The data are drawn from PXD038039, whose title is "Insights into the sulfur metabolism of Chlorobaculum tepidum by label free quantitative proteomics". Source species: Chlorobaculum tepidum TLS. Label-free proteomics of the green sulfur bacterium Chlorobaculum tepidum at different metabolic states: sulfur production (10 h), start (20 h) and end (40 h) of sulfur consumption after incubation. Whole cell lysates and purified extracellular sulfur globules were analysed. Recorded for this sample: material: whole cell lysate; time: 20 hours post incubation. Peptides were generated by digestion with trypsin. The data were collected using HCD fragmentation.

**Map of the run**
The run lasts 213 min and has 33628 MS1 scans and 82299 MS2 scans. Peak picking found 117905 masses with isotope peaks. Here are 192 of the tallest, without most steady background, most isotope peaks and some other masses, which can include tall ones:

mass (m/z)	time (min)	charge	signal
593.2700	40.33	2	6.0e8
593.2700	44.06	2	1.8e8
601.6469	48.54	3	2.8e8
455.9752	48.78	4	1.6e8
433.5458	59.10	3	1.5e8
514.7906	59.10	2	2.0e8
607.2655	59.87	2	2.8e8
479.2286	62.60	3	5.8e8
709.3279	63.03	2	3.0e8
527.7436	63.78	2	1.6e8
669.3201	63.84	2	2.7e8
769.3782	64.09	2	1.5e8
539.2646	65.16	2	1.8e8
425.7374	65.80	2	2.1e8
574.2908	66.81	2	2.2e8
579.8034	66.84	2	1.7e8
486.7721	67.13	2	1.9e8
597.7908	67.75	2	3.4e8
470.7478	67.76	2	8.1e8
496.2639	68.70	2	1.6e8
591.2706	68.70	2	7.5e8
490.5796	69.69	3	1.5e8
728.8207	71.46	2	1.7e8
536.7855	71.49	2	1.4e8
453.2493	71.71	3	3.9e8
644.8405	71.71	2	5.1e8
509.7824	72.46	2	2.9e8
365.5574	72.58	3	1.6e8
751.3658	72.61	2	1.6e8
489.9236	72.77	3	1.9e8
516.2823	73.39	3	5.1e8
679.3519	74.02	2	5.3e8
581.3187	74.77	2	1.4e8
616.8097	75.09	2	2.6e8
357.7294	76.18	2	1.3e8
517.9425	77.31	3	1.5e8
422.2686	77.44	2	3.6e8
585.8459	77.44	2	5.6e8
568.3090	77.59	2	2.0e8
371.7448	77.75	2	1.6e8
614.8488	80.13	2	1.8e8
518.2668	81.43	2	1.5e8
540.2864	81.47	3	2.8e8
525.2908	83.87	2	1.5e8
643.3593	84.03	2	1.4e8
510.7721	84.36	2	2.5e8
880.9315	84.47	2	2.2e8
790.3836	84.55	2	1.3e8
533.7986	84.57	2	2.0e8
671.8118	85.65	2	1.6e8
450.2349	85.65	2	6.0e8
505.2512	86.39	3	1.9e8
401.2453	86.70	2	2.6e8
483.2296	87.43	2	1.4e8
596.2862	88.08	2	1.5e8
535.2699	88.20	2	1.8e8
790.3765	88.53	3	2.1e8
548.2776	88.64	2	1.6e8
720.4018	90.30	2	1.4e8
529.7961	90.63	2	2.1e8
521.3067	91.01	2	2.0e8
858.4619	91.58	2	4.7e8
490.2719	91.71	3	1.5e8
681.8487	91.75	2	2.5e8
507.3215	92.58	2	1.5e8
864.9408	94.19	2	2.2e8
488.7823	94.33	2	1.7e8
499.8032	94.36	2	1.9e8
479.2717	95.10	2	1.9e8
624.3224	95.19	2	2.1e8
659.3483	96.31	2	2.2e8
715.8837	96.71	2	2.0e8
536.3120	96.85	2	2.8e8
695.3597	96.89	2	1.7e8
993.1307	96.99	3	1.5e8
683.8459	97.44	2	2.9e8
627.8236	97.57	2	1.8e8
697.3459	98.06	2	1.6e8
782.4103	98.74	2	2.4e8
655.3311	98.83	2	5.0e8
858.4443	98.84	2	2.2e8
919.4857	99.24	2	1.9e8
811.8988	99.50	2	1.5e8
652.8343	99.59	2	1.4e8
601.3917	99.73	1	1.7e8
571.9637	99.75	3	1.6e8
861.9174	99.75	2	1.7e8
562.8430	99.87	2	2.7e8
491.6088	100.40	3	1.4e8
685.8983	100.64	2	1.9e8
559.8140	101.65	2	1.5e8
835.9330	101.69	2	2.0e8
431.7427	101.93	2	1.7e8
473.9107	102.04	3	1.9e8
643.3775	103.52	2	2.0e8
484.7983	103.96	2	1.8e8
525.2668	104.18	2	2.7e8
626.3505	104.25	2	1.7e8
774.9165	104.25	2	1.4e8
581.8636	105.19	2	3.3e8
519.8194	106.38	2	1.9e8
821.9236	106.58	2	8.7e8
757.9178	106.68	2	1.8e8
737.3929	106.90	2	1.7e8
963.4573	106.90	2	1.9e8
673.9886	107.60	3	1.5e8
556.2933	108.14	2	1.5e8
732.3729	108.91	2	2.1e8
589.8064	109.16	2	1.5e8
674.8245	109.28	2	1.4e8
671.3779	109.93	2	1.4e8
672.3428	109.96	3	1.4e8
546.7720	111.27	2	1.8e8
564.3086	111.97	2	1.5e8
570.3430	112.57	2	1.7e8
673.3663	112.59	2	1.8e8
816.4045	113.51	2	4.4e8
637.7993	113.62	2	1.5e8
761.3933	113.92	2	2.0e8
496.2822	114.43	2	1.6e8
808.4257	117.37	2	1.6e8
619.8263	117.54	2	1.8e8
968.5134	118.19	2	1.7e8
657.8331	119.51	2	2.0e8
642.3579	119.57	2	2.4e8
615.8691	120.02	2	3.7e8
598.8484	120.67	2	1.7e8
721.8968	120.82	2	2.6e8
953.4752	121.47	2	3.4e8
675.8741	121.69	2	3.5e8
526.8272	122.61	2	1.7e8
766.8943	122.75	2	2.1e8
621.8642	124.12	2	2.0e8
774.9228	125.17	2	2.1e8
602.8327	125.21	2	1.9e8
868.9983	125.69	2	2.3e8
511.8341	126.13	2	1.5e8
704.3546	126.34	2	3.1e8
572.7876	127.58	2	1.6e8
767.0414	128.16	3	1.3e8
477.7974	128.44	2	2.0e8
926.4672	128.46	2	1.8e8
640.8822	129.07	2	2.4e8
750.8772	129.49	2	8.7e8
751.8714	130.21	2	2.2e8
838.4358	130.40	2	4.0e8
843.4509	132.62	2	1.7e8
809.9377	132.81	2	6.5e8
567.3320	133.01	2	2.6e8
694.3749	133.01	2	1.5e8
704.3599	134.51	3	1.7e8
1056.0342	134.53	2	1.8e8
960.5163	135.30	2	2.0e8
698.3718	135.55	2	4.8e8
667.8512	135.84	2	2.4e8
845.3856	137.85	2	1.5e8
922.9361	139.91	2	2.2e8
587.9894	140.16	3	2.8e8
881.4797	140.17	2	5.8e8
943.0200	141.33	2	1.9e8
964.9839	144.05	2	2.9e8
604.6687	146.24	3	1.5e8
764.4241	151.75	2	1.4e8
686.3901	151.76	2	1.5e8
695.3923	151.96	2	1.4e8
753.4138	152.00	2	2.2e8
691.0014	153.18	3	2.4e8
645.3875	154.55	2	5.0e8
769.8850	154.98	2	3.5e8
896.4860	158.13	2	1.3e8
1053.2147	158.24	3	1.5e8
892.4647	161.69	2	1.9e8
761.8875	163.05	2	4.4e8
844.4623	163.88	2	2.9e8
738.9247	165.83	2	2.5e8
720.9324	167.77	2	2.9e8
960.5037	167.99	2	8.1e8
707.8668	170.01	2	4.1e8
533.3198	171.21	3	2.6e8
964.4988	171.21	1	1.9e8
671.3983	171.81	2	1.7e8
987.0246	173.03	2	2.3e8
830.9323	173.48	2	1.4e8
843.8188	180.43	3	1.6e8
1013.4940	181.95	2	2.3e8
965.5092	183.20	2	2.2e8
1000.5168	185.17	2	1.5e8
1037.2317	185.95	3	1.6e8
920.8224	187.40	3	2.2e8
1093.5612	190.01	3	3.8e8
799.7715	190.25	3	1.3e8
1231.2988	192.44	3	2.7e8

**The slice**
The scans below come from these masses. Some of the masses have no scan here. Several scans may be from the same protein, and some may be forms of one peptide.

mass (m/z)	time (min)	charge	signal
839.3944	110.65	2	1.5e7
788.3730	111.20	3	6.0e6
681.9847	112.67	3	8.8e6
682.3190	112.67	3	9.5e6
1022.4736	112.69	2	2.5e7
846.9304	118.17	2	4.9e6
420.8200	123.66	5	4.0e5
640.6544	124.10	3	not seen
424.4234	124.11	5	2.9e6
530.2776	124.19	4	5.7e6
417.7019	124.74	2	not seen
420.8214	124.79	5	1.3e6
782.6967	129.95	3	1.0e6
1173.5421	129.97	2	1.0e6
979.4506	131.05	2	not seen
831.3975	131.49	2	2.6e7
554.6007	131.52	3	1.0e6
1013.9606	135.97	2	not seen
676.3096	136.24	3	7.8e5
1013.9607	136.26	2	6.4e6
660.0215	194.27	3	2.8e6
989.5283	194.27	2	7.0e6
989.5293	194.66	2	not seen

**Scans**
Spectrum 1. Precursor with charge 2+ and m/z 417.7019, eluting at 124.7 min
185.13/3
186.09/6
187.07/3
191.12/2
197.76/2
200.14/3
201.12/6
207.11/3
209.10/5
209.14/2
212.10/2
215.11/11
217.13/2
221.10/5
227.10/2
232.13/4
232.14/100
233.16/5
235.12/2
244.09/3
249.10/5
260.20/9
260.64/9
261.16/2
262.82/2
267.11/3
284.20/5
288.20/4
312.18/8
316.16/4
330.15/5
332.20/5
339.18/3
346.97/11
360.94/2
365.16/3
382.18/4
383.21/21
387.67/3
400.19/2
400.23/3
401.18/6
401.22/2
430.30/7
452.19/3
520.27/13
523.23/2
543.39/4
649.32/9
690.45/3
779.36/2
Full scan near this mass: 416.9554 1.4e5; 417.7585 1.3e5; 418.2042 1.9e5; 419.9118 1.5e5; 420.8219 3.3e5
Annotation: 312.18 is y2 | 383.21 is y3 | 520.27 is y4 | 260.64 is y4^2 | 649.32 is y5 | 382.18 is y6^2 | 186.09 is b2 | 452.19 is b4 | 523.23 is b5 | 316.16 is y5-H2O^2
Proposed sequence: ANEHAHR, firm, 98%

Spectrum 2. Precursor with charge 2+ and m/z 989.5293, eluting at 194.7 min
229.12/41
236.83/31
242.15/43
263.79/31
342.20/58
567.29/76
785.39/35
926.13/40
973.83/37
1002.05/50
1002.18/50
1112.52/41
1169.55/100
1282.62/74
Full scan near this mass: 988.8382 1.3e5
Annotation: 567.29 is y5 | 1112.52 is y10 | 1169.55 is y11 | 1282.62 is y12 | 229.12 is b2 | 342.20 is b3 | 242.15 is int(LQ)
Proposed sequence: DLILQILGDITTDGATYR, good, 90%

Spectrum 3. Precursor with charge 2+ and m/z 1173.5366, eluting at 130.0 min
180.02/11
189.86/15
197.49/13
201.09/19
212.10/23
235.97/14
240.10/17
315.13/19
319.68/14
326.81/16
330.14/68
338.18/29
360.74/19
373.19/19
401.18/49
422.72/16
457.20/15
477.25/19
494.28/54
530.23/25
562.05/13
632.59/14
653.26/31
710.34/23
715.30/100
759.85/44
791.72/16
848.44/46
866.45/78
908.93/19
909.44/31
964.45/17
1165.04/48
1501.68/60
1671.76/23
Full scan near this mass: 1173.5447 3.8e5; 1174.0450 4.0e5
Annotation: 338.18 is y2 | 494.28 is y3 | 866.45 is y7 | 759.85 is y12^2 | 908.93 is y15^2 | 330.14 is b3 | 401.18 is b4 | 530.23 is b5 | 715.30 is b7 | 477.25 is y3-NH3 | 848.44 is y7-H2O | 964.45 is y8-NH3 | 1501.68 is y12-NH3 | 1671.76 is y14-NH3 | 373.19 is a4 | 1165.04 is precursor-NH3^2 | 201.09 is int(AE) | 212.10 is int(PN) | 315.13 is int(EQG) | 653.26 is int(PNYYD) | 909.44 is y15^2+i
Proposed sequence: (-17.03)-QFAAEQGLPNYYDVGTDRYR, good, 90%

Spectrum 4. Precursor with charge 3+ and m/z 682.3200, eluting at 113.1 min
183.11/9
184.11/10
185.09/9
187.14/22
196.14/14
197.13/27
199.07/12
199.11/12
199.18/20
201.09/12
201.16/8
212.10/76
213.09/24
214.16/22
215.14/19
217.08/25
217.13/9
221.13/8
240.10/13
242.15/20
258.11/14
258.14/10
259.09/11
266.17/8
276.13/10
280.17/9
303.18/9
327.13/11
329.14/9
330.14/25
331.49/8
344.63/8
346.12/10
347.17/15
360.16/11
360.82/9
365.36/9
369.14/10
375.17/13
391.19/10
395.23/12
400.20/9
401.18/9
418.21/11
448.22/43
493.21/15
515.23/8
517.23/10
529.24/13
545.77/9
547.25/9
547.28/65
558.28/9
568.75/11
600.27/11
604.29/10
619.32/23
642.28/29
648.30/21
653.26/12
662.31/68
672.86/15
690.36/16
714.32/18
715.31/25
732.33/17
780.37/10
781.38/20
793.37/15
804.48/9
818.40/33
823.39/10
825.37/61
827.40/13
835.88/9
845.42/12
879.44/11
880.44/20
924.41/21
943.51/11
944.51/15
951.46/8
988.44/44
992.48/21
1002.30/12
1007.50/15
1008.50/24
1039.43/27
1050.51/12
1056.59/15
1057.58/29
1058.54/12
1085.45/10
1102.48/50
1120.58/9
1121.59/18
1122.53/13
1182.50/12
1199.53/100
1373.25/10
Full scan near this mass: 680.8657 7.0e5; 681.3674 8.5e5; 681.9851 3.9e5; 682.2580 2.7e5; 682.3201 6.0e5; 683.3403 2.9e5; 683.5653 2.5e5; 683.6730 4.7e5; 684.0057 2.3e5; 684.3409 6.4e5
Annotation: 391.19 is y3 | 448.22 is y4 | 547.28 is y5 | 662.31 is y6 | 825.37 is y7 | 988.44 is y8 | 1102.48 is y9 | 1199.53 is y10 | 600.27 is y10^2 | 276.13 is b2 | 347.17 is b3 | 418.21 is b4 | 547.25 is b5 | 732.33 is b7 | 845.42 is b8 | 1085.45 is y9-NH3 | 1182.50 is y10-NH3 | 648.30 is y11-NH3^2 | 330.14 is b3-NH3 | 400.20 is b4-H2O | 401.18 is b4-NH3 | 529.24 is b5-H2O | 714.32 is b7-H2O | 715.31 is b7-NH3 | 827.40 is b8-H2O | 258.14 is int(VGT) | 329.14 is int(AEQ) | 375.17 is int(PNY) | 653.26 is int(PNYYD)
Proposed sequence: QFAAEQGLPNYYDVGTDR isolated at M+1, firm, 99%

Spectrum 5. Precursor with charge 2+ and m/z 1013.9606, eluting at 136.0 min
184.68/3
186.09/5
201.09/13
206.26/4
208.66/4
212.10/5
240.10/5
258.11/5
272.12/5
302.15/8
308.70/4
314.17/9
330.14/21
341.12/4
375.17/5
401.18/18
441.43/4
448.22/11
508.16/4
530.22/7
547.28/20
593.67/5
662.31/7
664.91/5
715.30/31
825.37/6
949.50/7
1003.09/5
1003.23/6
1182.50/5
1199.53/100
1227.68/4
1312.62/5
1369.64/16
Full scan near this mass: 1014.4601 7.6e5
Against scan 3, this peptide measures about 319.15 Da lighter. Recurring here: scan 3's b3, b4, b5 and b7. Moved by the same mass: that scan's y7 to 547.28 (y5 here).
Annotation: 448.22 is y4 | 547.28 is y5 | 662.31 is y6 | 825.37 is y7 | 1199.53 is y10 | 1312.62 is y11 | 1369.64 is y12 | 330.14 is b3 | 401.18 is b4 | 530.22 is b5 | 715.30 is b7 | 1182.50 is y10-NH3 | 302.15 is a3 | 186.09 is int(QG) | 201.09 is int(AE) | 212.10 is int(PN) | 240.10 is int(EQ-H2O) | 258.11 is int(EQ) | 272.12 is int(AAE) | 375.17 is int(PNY)
Proposed sequence: (-17.03)-QFAAEQGLPNYYDVGTDR, firm, 99%

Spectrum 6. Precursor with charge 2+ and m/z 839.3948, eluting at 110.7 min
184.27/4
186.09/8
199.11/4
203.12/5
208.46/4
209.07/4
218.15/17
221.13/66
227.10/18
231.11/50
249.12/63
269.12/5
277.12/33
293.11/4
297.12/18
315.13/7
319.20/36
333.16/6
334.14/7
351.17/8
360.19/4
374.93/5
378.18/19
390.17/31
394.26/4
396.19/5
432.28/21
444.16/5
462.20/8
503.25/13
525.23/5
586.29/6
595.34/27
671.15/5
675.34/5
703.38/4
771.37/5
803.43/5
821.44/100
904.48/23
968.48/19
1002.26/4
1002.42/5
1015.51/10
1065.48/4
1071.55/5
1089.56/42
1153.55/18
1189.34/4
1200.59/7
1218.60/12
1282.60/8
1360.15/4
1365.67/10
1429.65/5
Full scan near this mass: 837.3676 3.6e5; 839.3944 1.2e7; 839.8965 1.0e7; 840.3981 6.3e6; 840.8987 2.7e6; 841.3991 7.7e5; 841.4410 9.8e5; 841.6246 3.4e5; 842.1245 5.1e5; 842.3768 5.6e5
Annotation: 218.15 is y2 | 319.20 is y3 | 432.28 is y4 | 595.34 is y5 | 821.44 is y7 | 968.48 is y8 | 1153.55 is y10 | 1282.60 is y11 | 249.12 is b2 | 396.19 is b3 | 525.23 is b4 | 803.43 is y7-H2O | 904.48 is y8-CH4SO | 1089.56 is y10-CH4SO | 1218.60 is y11-CH4SO | 1365.67 is y12-CH4SO | 231.11 is b2-H2O | 378.18 is b3-H2O | 221.13 is a2 | 186.09 is int(GQ) | 199.11 is int(PE-CO) | 227.10 is int(PE) | 277.12 is int(FE) | 293.11 is int(EY) | 297.12 is int(EGQ-H2O) | 315.13 is int(EGQ) | 334.14 is int(FEG) | 390.17 is int(PEY) | 462.20 is int(FEGQ) | 503.25 is int(PEYL) | 675.34 is int(PEYLTA)
Proposed sequence: FTFEGQM(+15.99)PEYLTAK, firm, 99%

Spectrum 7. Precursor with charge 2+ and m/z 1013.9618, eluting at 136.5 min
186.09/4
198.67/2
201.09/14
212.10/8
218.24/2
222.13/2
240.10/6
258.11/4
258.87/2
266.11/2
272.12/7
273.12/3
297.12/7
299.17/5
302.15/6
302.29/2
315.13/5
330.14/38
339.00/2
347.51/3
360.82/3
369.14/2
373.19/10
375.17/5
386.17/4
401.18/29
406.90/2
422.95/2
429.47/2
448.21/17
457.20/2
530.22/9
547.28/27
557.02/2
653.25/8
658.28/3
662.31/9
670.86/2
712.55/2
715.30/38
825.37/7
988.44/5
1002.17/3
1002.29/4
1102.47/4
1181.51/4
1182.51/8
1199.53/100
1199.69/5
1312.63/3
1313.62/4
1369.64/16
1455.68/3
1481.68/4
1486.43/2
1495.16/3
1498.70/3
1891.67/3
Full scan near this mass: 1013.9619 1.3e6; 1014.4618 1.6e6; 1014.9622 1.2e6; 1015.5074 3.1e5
Same precursor as scan 5. Recurring here: that scan's b5, b7, y4, y5, y6, y7, y10 and y12.
Annotation: 448.21 is y4 | 547.28 is y5 | 662.31 is y6 | 825.37 is y7 | 988.44 is y8 | 1102.47 is y9 | 1199.53 is y10 | 1369.64 is y12 | 330.14 is b3 | 401.18 is b4 | 530.22 is b5 | 658.28 is b6 | 715.30 is b7 | 273.12 is y2-NH3 | 373.19 is y3-H2O | 1181.51 is y10-H2O | 1182.51 is y10-NH3 | 302.15 is a3 | 186.09 is int(QG) | 201.09 is int(AE) | 212.10 is int(PN) | 240.10 is int(EQ-H2O) | 258.11 is int(EQ) | 272.12 is int(AAE) | 297.12 is int(EQG-H2O) | 299.17 is int(QGL) | 315.13 is int(EQG) | 375.17 is int(PNY) | 386.17 is int(AEQG) | 653.25 is int(PNYYD)
Proposed sequence: (-17.03)-QFAAEQGLPNYYDVGTDR, firm, 99%

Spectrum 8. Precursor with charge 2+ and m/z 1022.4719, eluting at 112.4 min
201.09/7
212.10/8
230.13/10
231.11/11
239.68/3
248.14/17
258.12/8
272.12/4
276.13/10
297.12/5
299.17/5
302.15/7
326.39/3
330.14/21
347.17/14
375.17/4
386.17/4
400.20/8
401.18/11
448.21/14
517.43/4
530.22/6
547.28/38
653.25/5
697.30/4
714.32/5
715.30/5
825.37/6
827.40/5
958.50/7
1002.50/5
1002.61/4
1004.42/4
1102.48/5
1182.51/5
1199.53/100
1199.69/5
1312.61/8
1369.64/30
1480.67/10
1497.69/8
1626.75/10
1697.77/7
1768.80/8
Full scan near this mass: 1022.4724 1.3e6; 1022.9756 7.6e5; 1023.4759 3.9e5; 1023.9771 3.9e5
Relative to scan 7, this peptide measures about 17.02 Da heavier. Recurring here: scan 7's y4, y5, y7, y9, y10 and y12. Shifted by that mass: that scan's b3 to 347.17.
Annotation: 448.21 is y4 | 547.28 is y5 | 825.37 is y7 | 1102.48 is y9 | 1199.53 is y10 | 1312.61 is y11 | 1369.64 is y12 | 1626.75 is y14 | 1697.77 is y15 | 1768.80 is y16 | 276.13 is b2 | 347.17 is b3 | 1182.51 is y10-NH3 | 1480.67 is y13-NH3 | 258.12 is b2-H2O | 330.14 is b3-NH3 | 400.20 is b4-H2O | 401.18 is b4-NH3 | 530.22 is b5-NH3 | 714.32 is b7-H2O | 715.30 is b7-NH3 | 827.40 is b8-H2O | 248.14 is a2 | 201.09 is int(AE) | 212.10 is int(PN) | 272.12 is int(AAE) | 299.17 is int(QGL) | 375.17 is int(PNY) | 386.17 is int(AEQG) | 653.25 is int(PNYYD)
Proposed sequence: QFAAEQGLPNYYDVGTDR, firm, 99%

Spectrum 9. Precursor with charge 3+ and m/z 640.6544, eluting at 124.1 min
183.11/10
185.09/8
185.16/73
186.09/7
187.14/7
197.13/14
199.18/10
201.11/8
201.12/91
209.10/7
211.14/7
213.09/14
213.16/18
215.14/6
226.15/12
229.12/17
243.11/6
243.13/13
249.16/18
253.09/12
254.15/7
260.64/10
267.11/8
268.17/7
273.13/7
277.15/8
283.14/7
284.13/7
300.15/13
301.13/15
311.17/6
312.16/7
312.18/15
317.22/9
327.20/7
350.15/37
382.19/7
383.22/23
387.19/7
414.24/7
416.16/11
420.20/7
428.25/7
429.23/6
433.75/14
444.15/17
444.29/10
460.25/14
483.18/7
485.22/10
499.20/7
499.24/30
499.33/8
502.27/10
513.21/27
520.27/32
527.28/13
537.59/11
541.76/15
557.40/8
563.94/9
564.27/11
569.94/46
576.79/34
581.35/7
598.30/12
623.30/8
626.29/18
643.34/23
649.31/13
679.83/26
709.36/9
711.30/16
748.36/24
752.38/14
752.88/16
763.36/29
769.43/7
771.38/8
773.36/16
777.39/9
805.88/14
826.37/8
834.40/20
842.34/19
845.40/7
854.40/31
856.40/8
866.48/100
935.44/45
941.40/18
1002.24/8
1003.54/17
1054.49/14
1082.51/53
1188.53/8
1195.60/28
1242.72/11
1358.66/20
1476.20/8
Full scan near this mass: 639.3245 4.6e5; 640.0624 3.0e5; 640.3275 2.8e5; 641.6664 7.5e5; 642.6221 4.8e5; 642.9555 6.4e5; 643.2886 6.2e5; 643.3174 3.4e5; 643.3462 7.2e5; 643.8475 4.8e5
Against scan 1, this peptide measures about 1085.55 Da heavier. The peaks in common include scan 1's y2, y3, y4, y4^2, y5 and y6^2.
Annotation: 312.18 is y2 | 383.22 is y3 | 520.27 is y4 | 260.64 is y4^2 | 649.31 is y5 | 763.36 is y6 | 382.19 is y6^2 | 834.40 is y7 | 935.44 is y8 | 1082.51 is y9 | 541.76 is y9^2 | 1195.60 is y10 | 598.30 is y10^2 | 1358.66 is y11 | 679.83 is y11^2 | 748.36 is y12^2 | 805.88 is y13^2 | 537.59 is y13^3 | 854.40 is y14^2 | 569.94 is y14^3 | 213.16 is b2 | 845.40 is y14-H2O^2 | 185.16 is a2 | 350.15 is int(PDH) | 416.16 is int(DHY) | 513.21 is int(PDHY) | 626.29 is int(PDHYI) | 773.36 is int(PDHYIF)
Proposed sequence: VLPDHYIFTANEHAHR, firm, 99%

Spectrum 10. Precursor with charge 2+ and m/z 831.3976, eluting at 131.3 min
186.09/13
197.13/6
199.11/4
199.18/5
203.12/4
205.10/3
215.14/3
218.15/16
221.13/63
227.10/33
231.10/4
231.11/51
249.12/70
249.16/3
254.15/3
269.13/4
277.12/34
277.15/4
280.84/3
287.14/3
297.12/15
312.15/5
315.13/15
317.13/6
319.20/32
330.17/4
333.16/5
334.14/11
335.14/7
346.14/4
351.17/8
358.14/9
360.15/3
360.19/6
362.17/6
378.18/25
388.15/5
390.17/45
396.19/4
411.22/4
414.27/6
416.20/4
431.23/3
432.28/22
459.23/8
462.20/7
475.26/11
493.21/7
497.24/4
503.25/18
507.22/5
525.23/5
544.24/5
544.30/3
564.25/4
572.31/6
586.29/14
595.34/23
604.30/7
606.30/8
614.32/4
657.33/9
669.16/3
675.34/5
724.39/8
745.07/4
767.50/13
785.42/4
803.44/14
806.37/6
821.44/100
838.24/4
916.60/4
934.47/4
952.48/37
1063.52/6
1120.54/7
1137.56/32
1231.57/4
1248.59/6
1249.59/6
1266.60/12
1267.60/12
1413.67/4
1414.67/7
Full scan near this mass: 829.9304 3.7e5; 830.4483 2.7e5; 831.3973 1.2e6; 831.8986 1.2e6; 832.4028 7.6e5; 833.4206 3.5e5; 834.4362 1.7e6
Against scan 6, this peptide measures about 15.99 Da lighter. Recurring here: scan 6's b2, b3, b4, y2, y3, y4, y5 and y7. Moved by the same mass: that scan's y8 to 952.48, y10 to 1137.56, y11 to 1266.60.
Annotation: 218.15 is y2 | 319.20 is y3 | 432.28 is y4 | 595.34 is y5 | 724.39 is y6 | 821.44 is y7 | 411.22 is y7^2 | 952.48 is y8 | 1137.56 is y10 | 1266.60 is y11 | 1413.67 is y12 | 249.12 is b2 | 396.19 is b3 | 525.23 is b4 | 414.27 is y4-H2O | 803.44 is y7-H2O | 934.47 is y8-H2O | 1063.52 is y9-NH3 | 1120.54 is y10-NH3 | 1248.59 is y11-H2O | 231.11 is b2-H2O | 378.18 is b3-H2O | 507.22 is b4-H2O | 564.25 is b5-H2O | 221.13 is a2 | 497.24 is a4 | 186.09 is int(GQ) | 197.13 is int(LT-H2O) | 199.11 is int(PE-CO) | 215.14 is int(LT) | 227.10 is int(PE) | 249.16 is int(YL-CO) | 277.12 is int(FE) | 277.15 is int(YL) | 297.12 is int(EGQ-H2O) | 315.13 is int(EGQ) | 317.13 is int(GQM) | 334.14 is int(FEG) | 358.14 is int(MPE) | 390.17 is int(PEY) | 462.20 is int(FEGQ) | 503.25 is int(PEYL) | 604.30 is int(PEYLT) | 675.34 is int(PEYLTA) | 1249.59 is y11-H2O+i | 1267.60 is y11+i | 1414.67 is y12+i
Proposed sequence: FTFEGQMPEYLTAK, firm, 99%

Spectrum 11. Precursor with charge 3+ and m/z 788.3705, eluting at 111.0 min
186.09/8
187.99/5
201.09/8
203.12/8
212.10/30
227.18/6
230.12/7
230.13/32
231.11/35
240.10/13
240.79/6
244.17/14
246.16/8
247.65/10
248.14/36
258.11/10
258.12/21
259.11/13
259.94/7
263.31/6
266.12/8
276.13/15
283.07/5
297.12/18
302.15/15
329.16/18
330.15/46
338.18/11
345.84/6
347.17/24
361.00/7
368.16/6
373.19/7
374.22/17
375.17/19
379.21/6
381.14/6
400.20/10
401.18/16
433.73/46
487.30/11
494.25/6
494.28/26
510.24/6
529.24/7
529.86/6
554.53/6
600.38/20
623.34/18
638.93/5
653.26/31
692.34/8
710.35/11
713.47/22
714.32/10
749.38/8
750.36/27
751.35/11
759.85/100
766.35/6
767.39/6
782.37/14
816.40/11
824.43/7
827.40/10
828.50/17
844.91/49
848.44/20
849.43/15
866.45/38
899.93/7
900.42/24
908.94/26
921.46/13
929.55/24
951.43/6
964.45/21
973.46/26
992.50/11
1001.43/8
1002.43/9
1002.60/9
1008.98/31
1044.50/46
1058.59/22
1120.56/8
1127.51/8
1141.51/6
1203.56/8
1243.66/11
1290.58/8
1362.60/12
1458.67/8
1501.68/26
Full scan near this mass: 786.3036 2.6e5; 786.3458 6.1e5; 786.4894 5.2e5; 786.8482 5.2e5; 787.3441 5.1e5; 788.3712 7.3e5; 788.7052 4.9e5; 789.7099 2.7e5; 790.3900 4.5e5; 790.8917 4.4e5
Compared with scan 3, this peptide measures about 17.03 Da heavier. The peaks in common include that scan's y2, y3, y7, y12^2 and y15^2. Moved by the same mass: scan 3's b3 to 347.17.
Annotation: 338.18 is y2 | 494.28 is y3 | 247.65 is y3^2 | 767.39 is y6 | 866.45 is y7 | 433.73 is y7^2 | 759.85 is y12^2 | 816.40 is y13^2 | 844.91 is y14^2 | 908.94 is y15^2 | 973.46 is y16^2 | 1008.98 is y17^2 | 1044.50 is y18^2 | 276.13 is b2 | 347.17 is b3 | 749.38 is y6-H2O | 750.36 is y6-NH3 | 848.44 is y7-H2O | 849.43 is y7-NH3 | 964.45 is y8-NH3 | 1127.51 is y9-NH3 | 1290.58 is y10-NH3 | 1501.68 is y12-NH3 | 751.35 is y12-NH3^2 | 899.93 is y15-H2O^2 | 900.42 is y15-NH3^2 | 258.12 is b2-H2O | 259.11 is b2-NH3 | 329.16 is b3-H2O | 330.15 is b3-NH3 | 400.20 is b4-H2O | 401.18 is b4-NH3 | 529.24 is b5-H2O | 714.32 is b7-H2O | 827.40 is b8-H2O | 248.14 is a2 | 782.37 is precursor-H2O^3 | 186.09 is int(QG) | 201.09 is int(AE) | 212.10 is int(PN) | 230.12 is int(EQ-CO) | 240.10 is int(EQ-H2O) | 258.11 is int(EQ) | 373.19 is int(TDR) | 375.17 is int(PNY) | 653.26 is int(PNYYD)
Proposed sequence: QFAAEQGLPNYYDVGTDRYR, firm, 99%
Likely also present: IMIHQPSGGAQGQETDILIQAR [z=3] - 246.16 is y2 | 374.22 is y3 | 487.30 is y4 | 600.38 is y5 | 623.34 is b5 | 713.47 is y6 | 828.50 is y7 | 921.46 is b9 | 929.55 is y8 | 992.50 is b10 | 1058.59 is y9 | 1120.56 is b11

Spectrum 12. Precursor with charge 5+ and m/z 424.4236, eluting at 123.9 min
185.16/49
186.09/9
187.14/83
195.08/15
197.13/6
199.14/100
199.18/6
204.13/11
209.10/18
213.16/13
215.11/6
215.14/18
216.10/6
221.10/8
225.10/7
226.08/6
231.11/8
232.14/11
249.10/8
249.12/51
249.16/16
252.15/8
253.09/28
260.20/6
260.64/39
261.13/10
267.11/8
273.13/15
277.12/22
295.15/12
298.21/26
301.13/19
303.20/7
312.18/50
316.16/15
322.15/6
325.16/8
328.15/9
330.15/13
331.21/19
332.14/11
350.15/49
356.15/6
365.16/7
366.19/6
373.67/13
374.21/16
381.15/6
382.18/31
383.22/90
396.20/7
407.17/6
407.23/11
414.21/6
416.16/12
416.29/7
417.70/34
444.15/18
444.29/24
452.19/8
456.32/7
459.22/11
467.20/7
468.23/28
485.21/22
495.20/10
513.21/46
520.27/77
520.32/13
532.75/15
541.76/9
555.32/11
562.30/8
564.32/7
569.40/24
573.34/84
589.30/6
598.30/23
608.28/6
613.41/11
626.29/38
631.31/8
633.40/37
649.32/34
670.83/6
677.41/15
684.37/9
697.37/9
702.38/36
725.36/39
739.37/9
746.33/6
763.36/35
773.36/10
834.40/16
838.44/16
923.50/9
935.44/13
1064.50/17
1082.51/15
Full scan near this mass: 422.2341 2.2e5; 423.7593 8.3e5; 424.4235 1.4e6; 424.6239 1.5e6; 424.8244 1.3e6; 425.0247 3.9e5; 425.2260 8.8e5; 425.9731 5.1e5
Compared with scan 9, this peptide measures about 198.14 Da heavier. Recurring here: that scan's y5, y6, y6^2, y7, y8, y9, y9^2 and y10^2.
Annotation: 312.18 is y2 | 383.22 is y3 | 520.27 is y4 | 260.64 is y4^2 | 649.32 is y5 | 325.16 is y5^2 | 763.36 is y6 | 382.18 is y6^2 | 834.40 is y7 | 417.70 is y7^2 | 935.44 is y8 | 468.23 is y8^2 | 1082.51 is y9 | 541.76 is y9^2 | 598.30 is y10^2 | 199.14 is b2 | 298.21 is b3 | 923.50 is b8 | 295.15 is y2-NH3 | 366.19 is y3-NH3 | 631.31 is y5-H2O | 316.16 is y5-H2O^2 | 746.33 is y6-NH3 | 373.67 is y6-NH3^2 | 459.22 is y8-H2O^2 | 1064.50 is y9-H2O | 532.75 is y9-H2O^2 | 589.30 is y10-H2O^2 | 670.83 is y11-H2O^2 | 350.15 is int(PDH) | 381.15 is int(NEH) | 414.21 is int(HYI) | 416.16 is int(DHY) | 452.19 is int(ANEH) | 513.21 is int(PDHY) | 626.29 is int(PDHYI) | 773.36 is int(PDHYIF)
Proposed sequence: VVVLPDHYIFTANEHAHR, firm, 99%

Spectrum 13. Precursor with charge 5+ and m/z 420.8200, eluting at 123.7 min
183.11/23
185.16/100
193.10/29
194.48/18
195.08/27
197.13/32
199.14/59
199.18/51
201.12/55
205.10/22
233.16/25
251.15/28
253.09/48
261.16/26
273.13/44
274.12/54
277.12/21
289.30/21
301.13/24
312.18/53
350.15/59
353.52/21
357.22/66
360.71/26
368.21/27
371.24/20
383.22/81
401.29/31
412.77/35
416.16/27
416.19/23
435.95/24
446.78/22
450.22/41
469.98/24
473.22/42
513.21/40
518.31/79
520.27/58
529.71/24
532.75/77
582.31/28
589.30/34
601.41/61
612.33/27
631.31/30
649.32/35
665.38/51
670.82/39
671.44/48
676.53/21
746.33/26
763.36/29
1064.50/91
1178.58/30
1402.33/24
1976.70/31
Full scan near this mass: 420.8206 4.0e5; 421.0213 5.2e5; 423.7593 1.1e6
Against scan 12, this peptide measures about 18.02 Da lighter. Recurring here: scan 12's b2, y2, y3, y4, y5 and y6. Shifted by that mass, divided by the ion's charge: that scan's y9 to 1064.50, y9^2 to 532.75, y10^2 to 589.30.
Annotation: 312.18 is y2 | 383.22 is y3 | 520.27 is y4 | 649.32 is y5 | 763.36 is y6 | 1064.50 is y9 | 532.75 is y9^2 | 589.30 is y10^2 | 670.82 is y11^2 | 199.14 is b2 | 631.31 is y5-H2O | 746.33 is y6-NH3 | 350.15 is int(PDH) | 416.16 is int(DHY) | 416.19 is int(FT(-18.01)AN) | 513.21 is int(PDHY)
Proposed sequence: VVVLPDHYIFT(-18.01)ANEHAHR, good, 85%

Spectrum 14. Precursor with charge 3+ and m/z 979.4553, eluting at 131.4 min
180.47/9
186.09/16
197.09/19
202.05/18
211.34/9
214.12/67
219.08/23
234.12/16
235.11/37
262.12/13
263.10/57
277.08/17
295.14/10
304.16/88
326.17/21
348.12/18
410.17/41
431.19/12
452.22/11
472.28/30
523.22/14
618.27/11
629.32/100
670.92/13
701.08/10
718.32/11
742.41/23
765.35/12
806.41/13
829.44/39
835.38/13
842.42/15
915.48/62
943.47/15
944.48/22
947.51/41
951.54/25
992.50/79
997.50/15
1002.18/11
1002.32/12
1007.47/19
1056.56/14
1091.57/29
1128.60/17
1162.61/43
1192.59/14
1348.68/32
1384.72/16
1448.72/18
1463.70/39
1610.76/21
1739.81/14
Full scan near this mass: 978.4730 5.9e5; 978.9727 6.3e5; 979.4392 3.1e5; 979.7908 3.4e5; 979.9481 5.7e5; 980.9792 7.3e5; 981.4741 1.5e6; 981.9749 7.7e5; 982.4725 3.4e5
Annotation: 304.16 is y2 | 629.32 is y5 | 742.41 is y6 | 829.44 is y7 | 992.50 is y8 | 1091.57 is y9 | 1162.61 is y10 | 1348.68 is y12 | 1463.70 is y13 | 1610.76 is y14 | 1739.81 is y15 | 326.17 is int(PID) | 348.12 is int(AM(+15.99)E)
Proposed sequence: ITTDGATYRAM(+15.99)EFDGEAVYSLPIDER, good, 90%

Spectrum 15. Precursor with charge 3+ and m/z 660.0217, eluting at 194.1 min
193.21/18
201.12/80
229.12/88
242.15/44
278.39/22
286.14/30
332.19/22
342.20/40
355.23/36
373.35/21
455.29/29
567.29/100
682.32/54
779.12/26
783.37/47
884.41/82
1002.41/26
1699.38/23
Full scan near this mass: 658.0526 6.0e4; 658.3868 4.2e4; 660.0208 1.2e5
The same neutral mass as scan 2, in a different charge state. Recurring here: that scan's b2, b3 and y5.
Annotation: 567.29 is y5 | 682.32 is y6 | 783.37 is y7 | 884.41 is y8 | 229.12 is b2 | 342.20 is b3 | 455.29 is b4 | 201.12 is a2 | 242.15 is int(LQ) | 286.14 is int(LGD) | 355.23 is int(ILQ)
Proposed sequence: DLILQILGDITTDGATYR, good, 90%

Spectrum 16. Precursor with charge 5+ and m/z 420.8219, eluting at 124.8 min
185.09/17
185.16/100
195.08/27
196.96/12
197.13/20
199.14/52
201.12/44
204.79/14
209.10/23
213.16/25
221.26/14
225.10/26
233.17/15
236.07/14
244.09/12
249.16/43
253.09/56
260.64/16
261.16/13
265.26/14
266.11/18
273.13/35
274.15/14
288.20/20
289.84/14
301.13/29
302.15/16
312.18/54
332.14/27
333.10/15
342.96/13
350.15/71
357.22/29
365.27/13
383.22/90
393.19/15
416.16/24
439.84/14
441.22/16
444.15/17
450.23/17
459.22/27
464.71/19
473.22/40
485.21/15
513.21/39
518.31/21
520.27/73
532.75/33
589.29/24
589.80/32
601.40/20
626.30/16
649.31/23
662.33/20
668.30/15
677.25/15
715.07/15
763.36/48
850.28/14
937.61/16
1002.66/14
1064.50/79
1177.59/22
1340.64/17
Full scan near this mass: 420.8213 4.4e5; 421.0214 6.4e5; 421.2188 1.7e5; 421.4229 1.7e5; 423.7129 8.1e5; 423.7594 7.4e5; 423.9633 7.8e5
The same precursor as scan 13. Shared peaks include that scan's y2, y3, y4, y5, y6, y9, y9^2 and y10^2.
Annotation: 312.18 is y2 | 383.22 is y3 | 520.27 is y4 | 260.64 is y4^2 | 649.31 is y5 | 763.36 is y6 | 459.22 is y8^2 | 1064.50 is y9 | 532.75 is y9^2 | 1177.59 is y10 | 589.29 is y10^2 | 1340.64 is y11 | 199.14 is b2 | 302.15 is int(FT(-18.01)A) | 350.15 is int(PDH) | 416.16 is int(DHY) | 513.21 is int(PDHY) | 626.30 is int(PDHYI) | 589.80 is y10^2+i
Proposed sequence: VVVLPDHYIFT(-18.01)ANEHAHR, good, 85%

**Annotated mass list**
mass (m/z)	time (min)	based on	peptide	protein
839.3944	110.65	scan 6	FTFEGQM(+15.99)PEYLTAK	3-isopropylmalate dehydratase, large subunit, putative (Q8KER8)
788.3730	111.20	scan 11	QFAAEQGLPNYYDVGTDRYR	3-isopropylmalate dehydratase, large subunit, putative (Q8KER8)
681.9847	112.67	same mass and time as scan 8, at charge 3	QFAAEQGLPNYYDVGTDR	3-isopropylmalate dehydratase, large subunit, putative (Q8KER8)
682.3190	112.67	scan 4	QFAAEQGLPNYYDVGTDR isolated at M+1	3-isopropylmalate dehydratase, large subunit, putative (Q8KER8)
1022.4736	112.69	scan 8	QFAAEQGLPNYYDVGTDR	3-isopropylmalate dehydratase, large subunit, putative (Q8KER8)
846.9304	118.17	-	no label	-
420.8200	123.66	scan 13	VVVLPDHYIFT(-18.01)ANEHAHR	3-isopropylmalate dehydratase, large subunit, putative (Q8KER8)
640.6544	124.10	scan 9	VLPDHYIFTANEHAHR	3-isopropylmalate dehydratase, large subunit, putative (Q8KER8)
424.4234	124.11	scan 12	VVVLPDHYIFTANEHAHR	3-isopropylmalate dehydratase, large subunit, putative (Q8KER8)
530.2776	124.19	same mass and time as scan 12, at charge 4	VVVLPDHYIFTANEHAHR	3-isopropylmalate dehydratase, large subunit, putative (Q8KER8)
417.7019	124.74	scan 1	ANEHAHR	3-isopropylmalate dehydratase, large subunit, putative (Q8KER8)
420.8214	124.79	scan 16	VVVLPDHYIFT(-18.01)ANEHAHR	3-isopropylmalate dehydratase, large subunit, putative (Q8KER8)
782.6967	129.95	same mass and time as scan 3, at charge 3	(-17.03)-QFAAEQGLPNYYDVGTDRYR	3-isopropylmalate dehydratase, large subunit, putative (Q8KER8)
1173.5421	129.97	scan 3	(-17.03)-QFAAEQGLPNYYDVGTDRYR	3-isopropylmalate dehydratase, large subunit, putative (Q8KER8)
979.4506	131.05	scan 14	ITTDGATYRAM(+15.99)EFDGEAVYSLPIDER	3-isopropylmalate dehydratase, large subunit, putative (Q8KER8)
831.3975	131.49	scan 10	FTFEGQMPEYLTAK	3-isopropylmalate dehydratase, large subunit, putative (Q8KER8)
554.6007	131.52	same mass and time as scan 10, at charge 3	FTFEGQMPEYLTAK	3-isopropylmalate dehydratase, large subunit, putative (Q8KER8)
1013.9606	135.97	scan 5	(-17.03)-QFAAEQGLPNYYDVGTDR	3-isopropylmalate dehydratase, large subunit, putative (Q8KER8)
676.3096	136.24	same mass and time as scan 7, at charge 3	(-17.03)-QFAAEQGLPNYYDVGTDR	3-isopropylmalate dehydratase, large subunit, putative (Q8KER8)
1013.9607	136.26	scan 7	(-17.03)-QFAAEQGLPNYYDVGTDR	3-isopropylmalate dehydratase, large subunit, putative (Q8KER8)
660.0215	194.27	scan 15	DLILQILGDITTDGATYR	3-isopropylmalate dehydratase, large subunit, putative (Q8KER8)
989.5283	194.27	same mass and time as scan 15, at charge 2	DLILQILGDITTDGATYR	3-isopropylmalate dehydratase, large subunit, putative (Q8KER8)
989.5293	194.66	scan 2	DLILQILGDITTDGATYR	3-isopropylmalate dehydratase, large subunit, putative (Q8KER8)

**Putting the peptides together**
- Scans 1, 2, 3, 4, 5, 6, 7, 8, 9, 10, 11, 12, 13, 14, 15 and 16: 8 peptides of 3-isopropylmalate dehydratase, large subunit, putative (CT0614, Q8KER8). These scans cover residues 62-79, 86-105 and 168-216 of its 431 residues.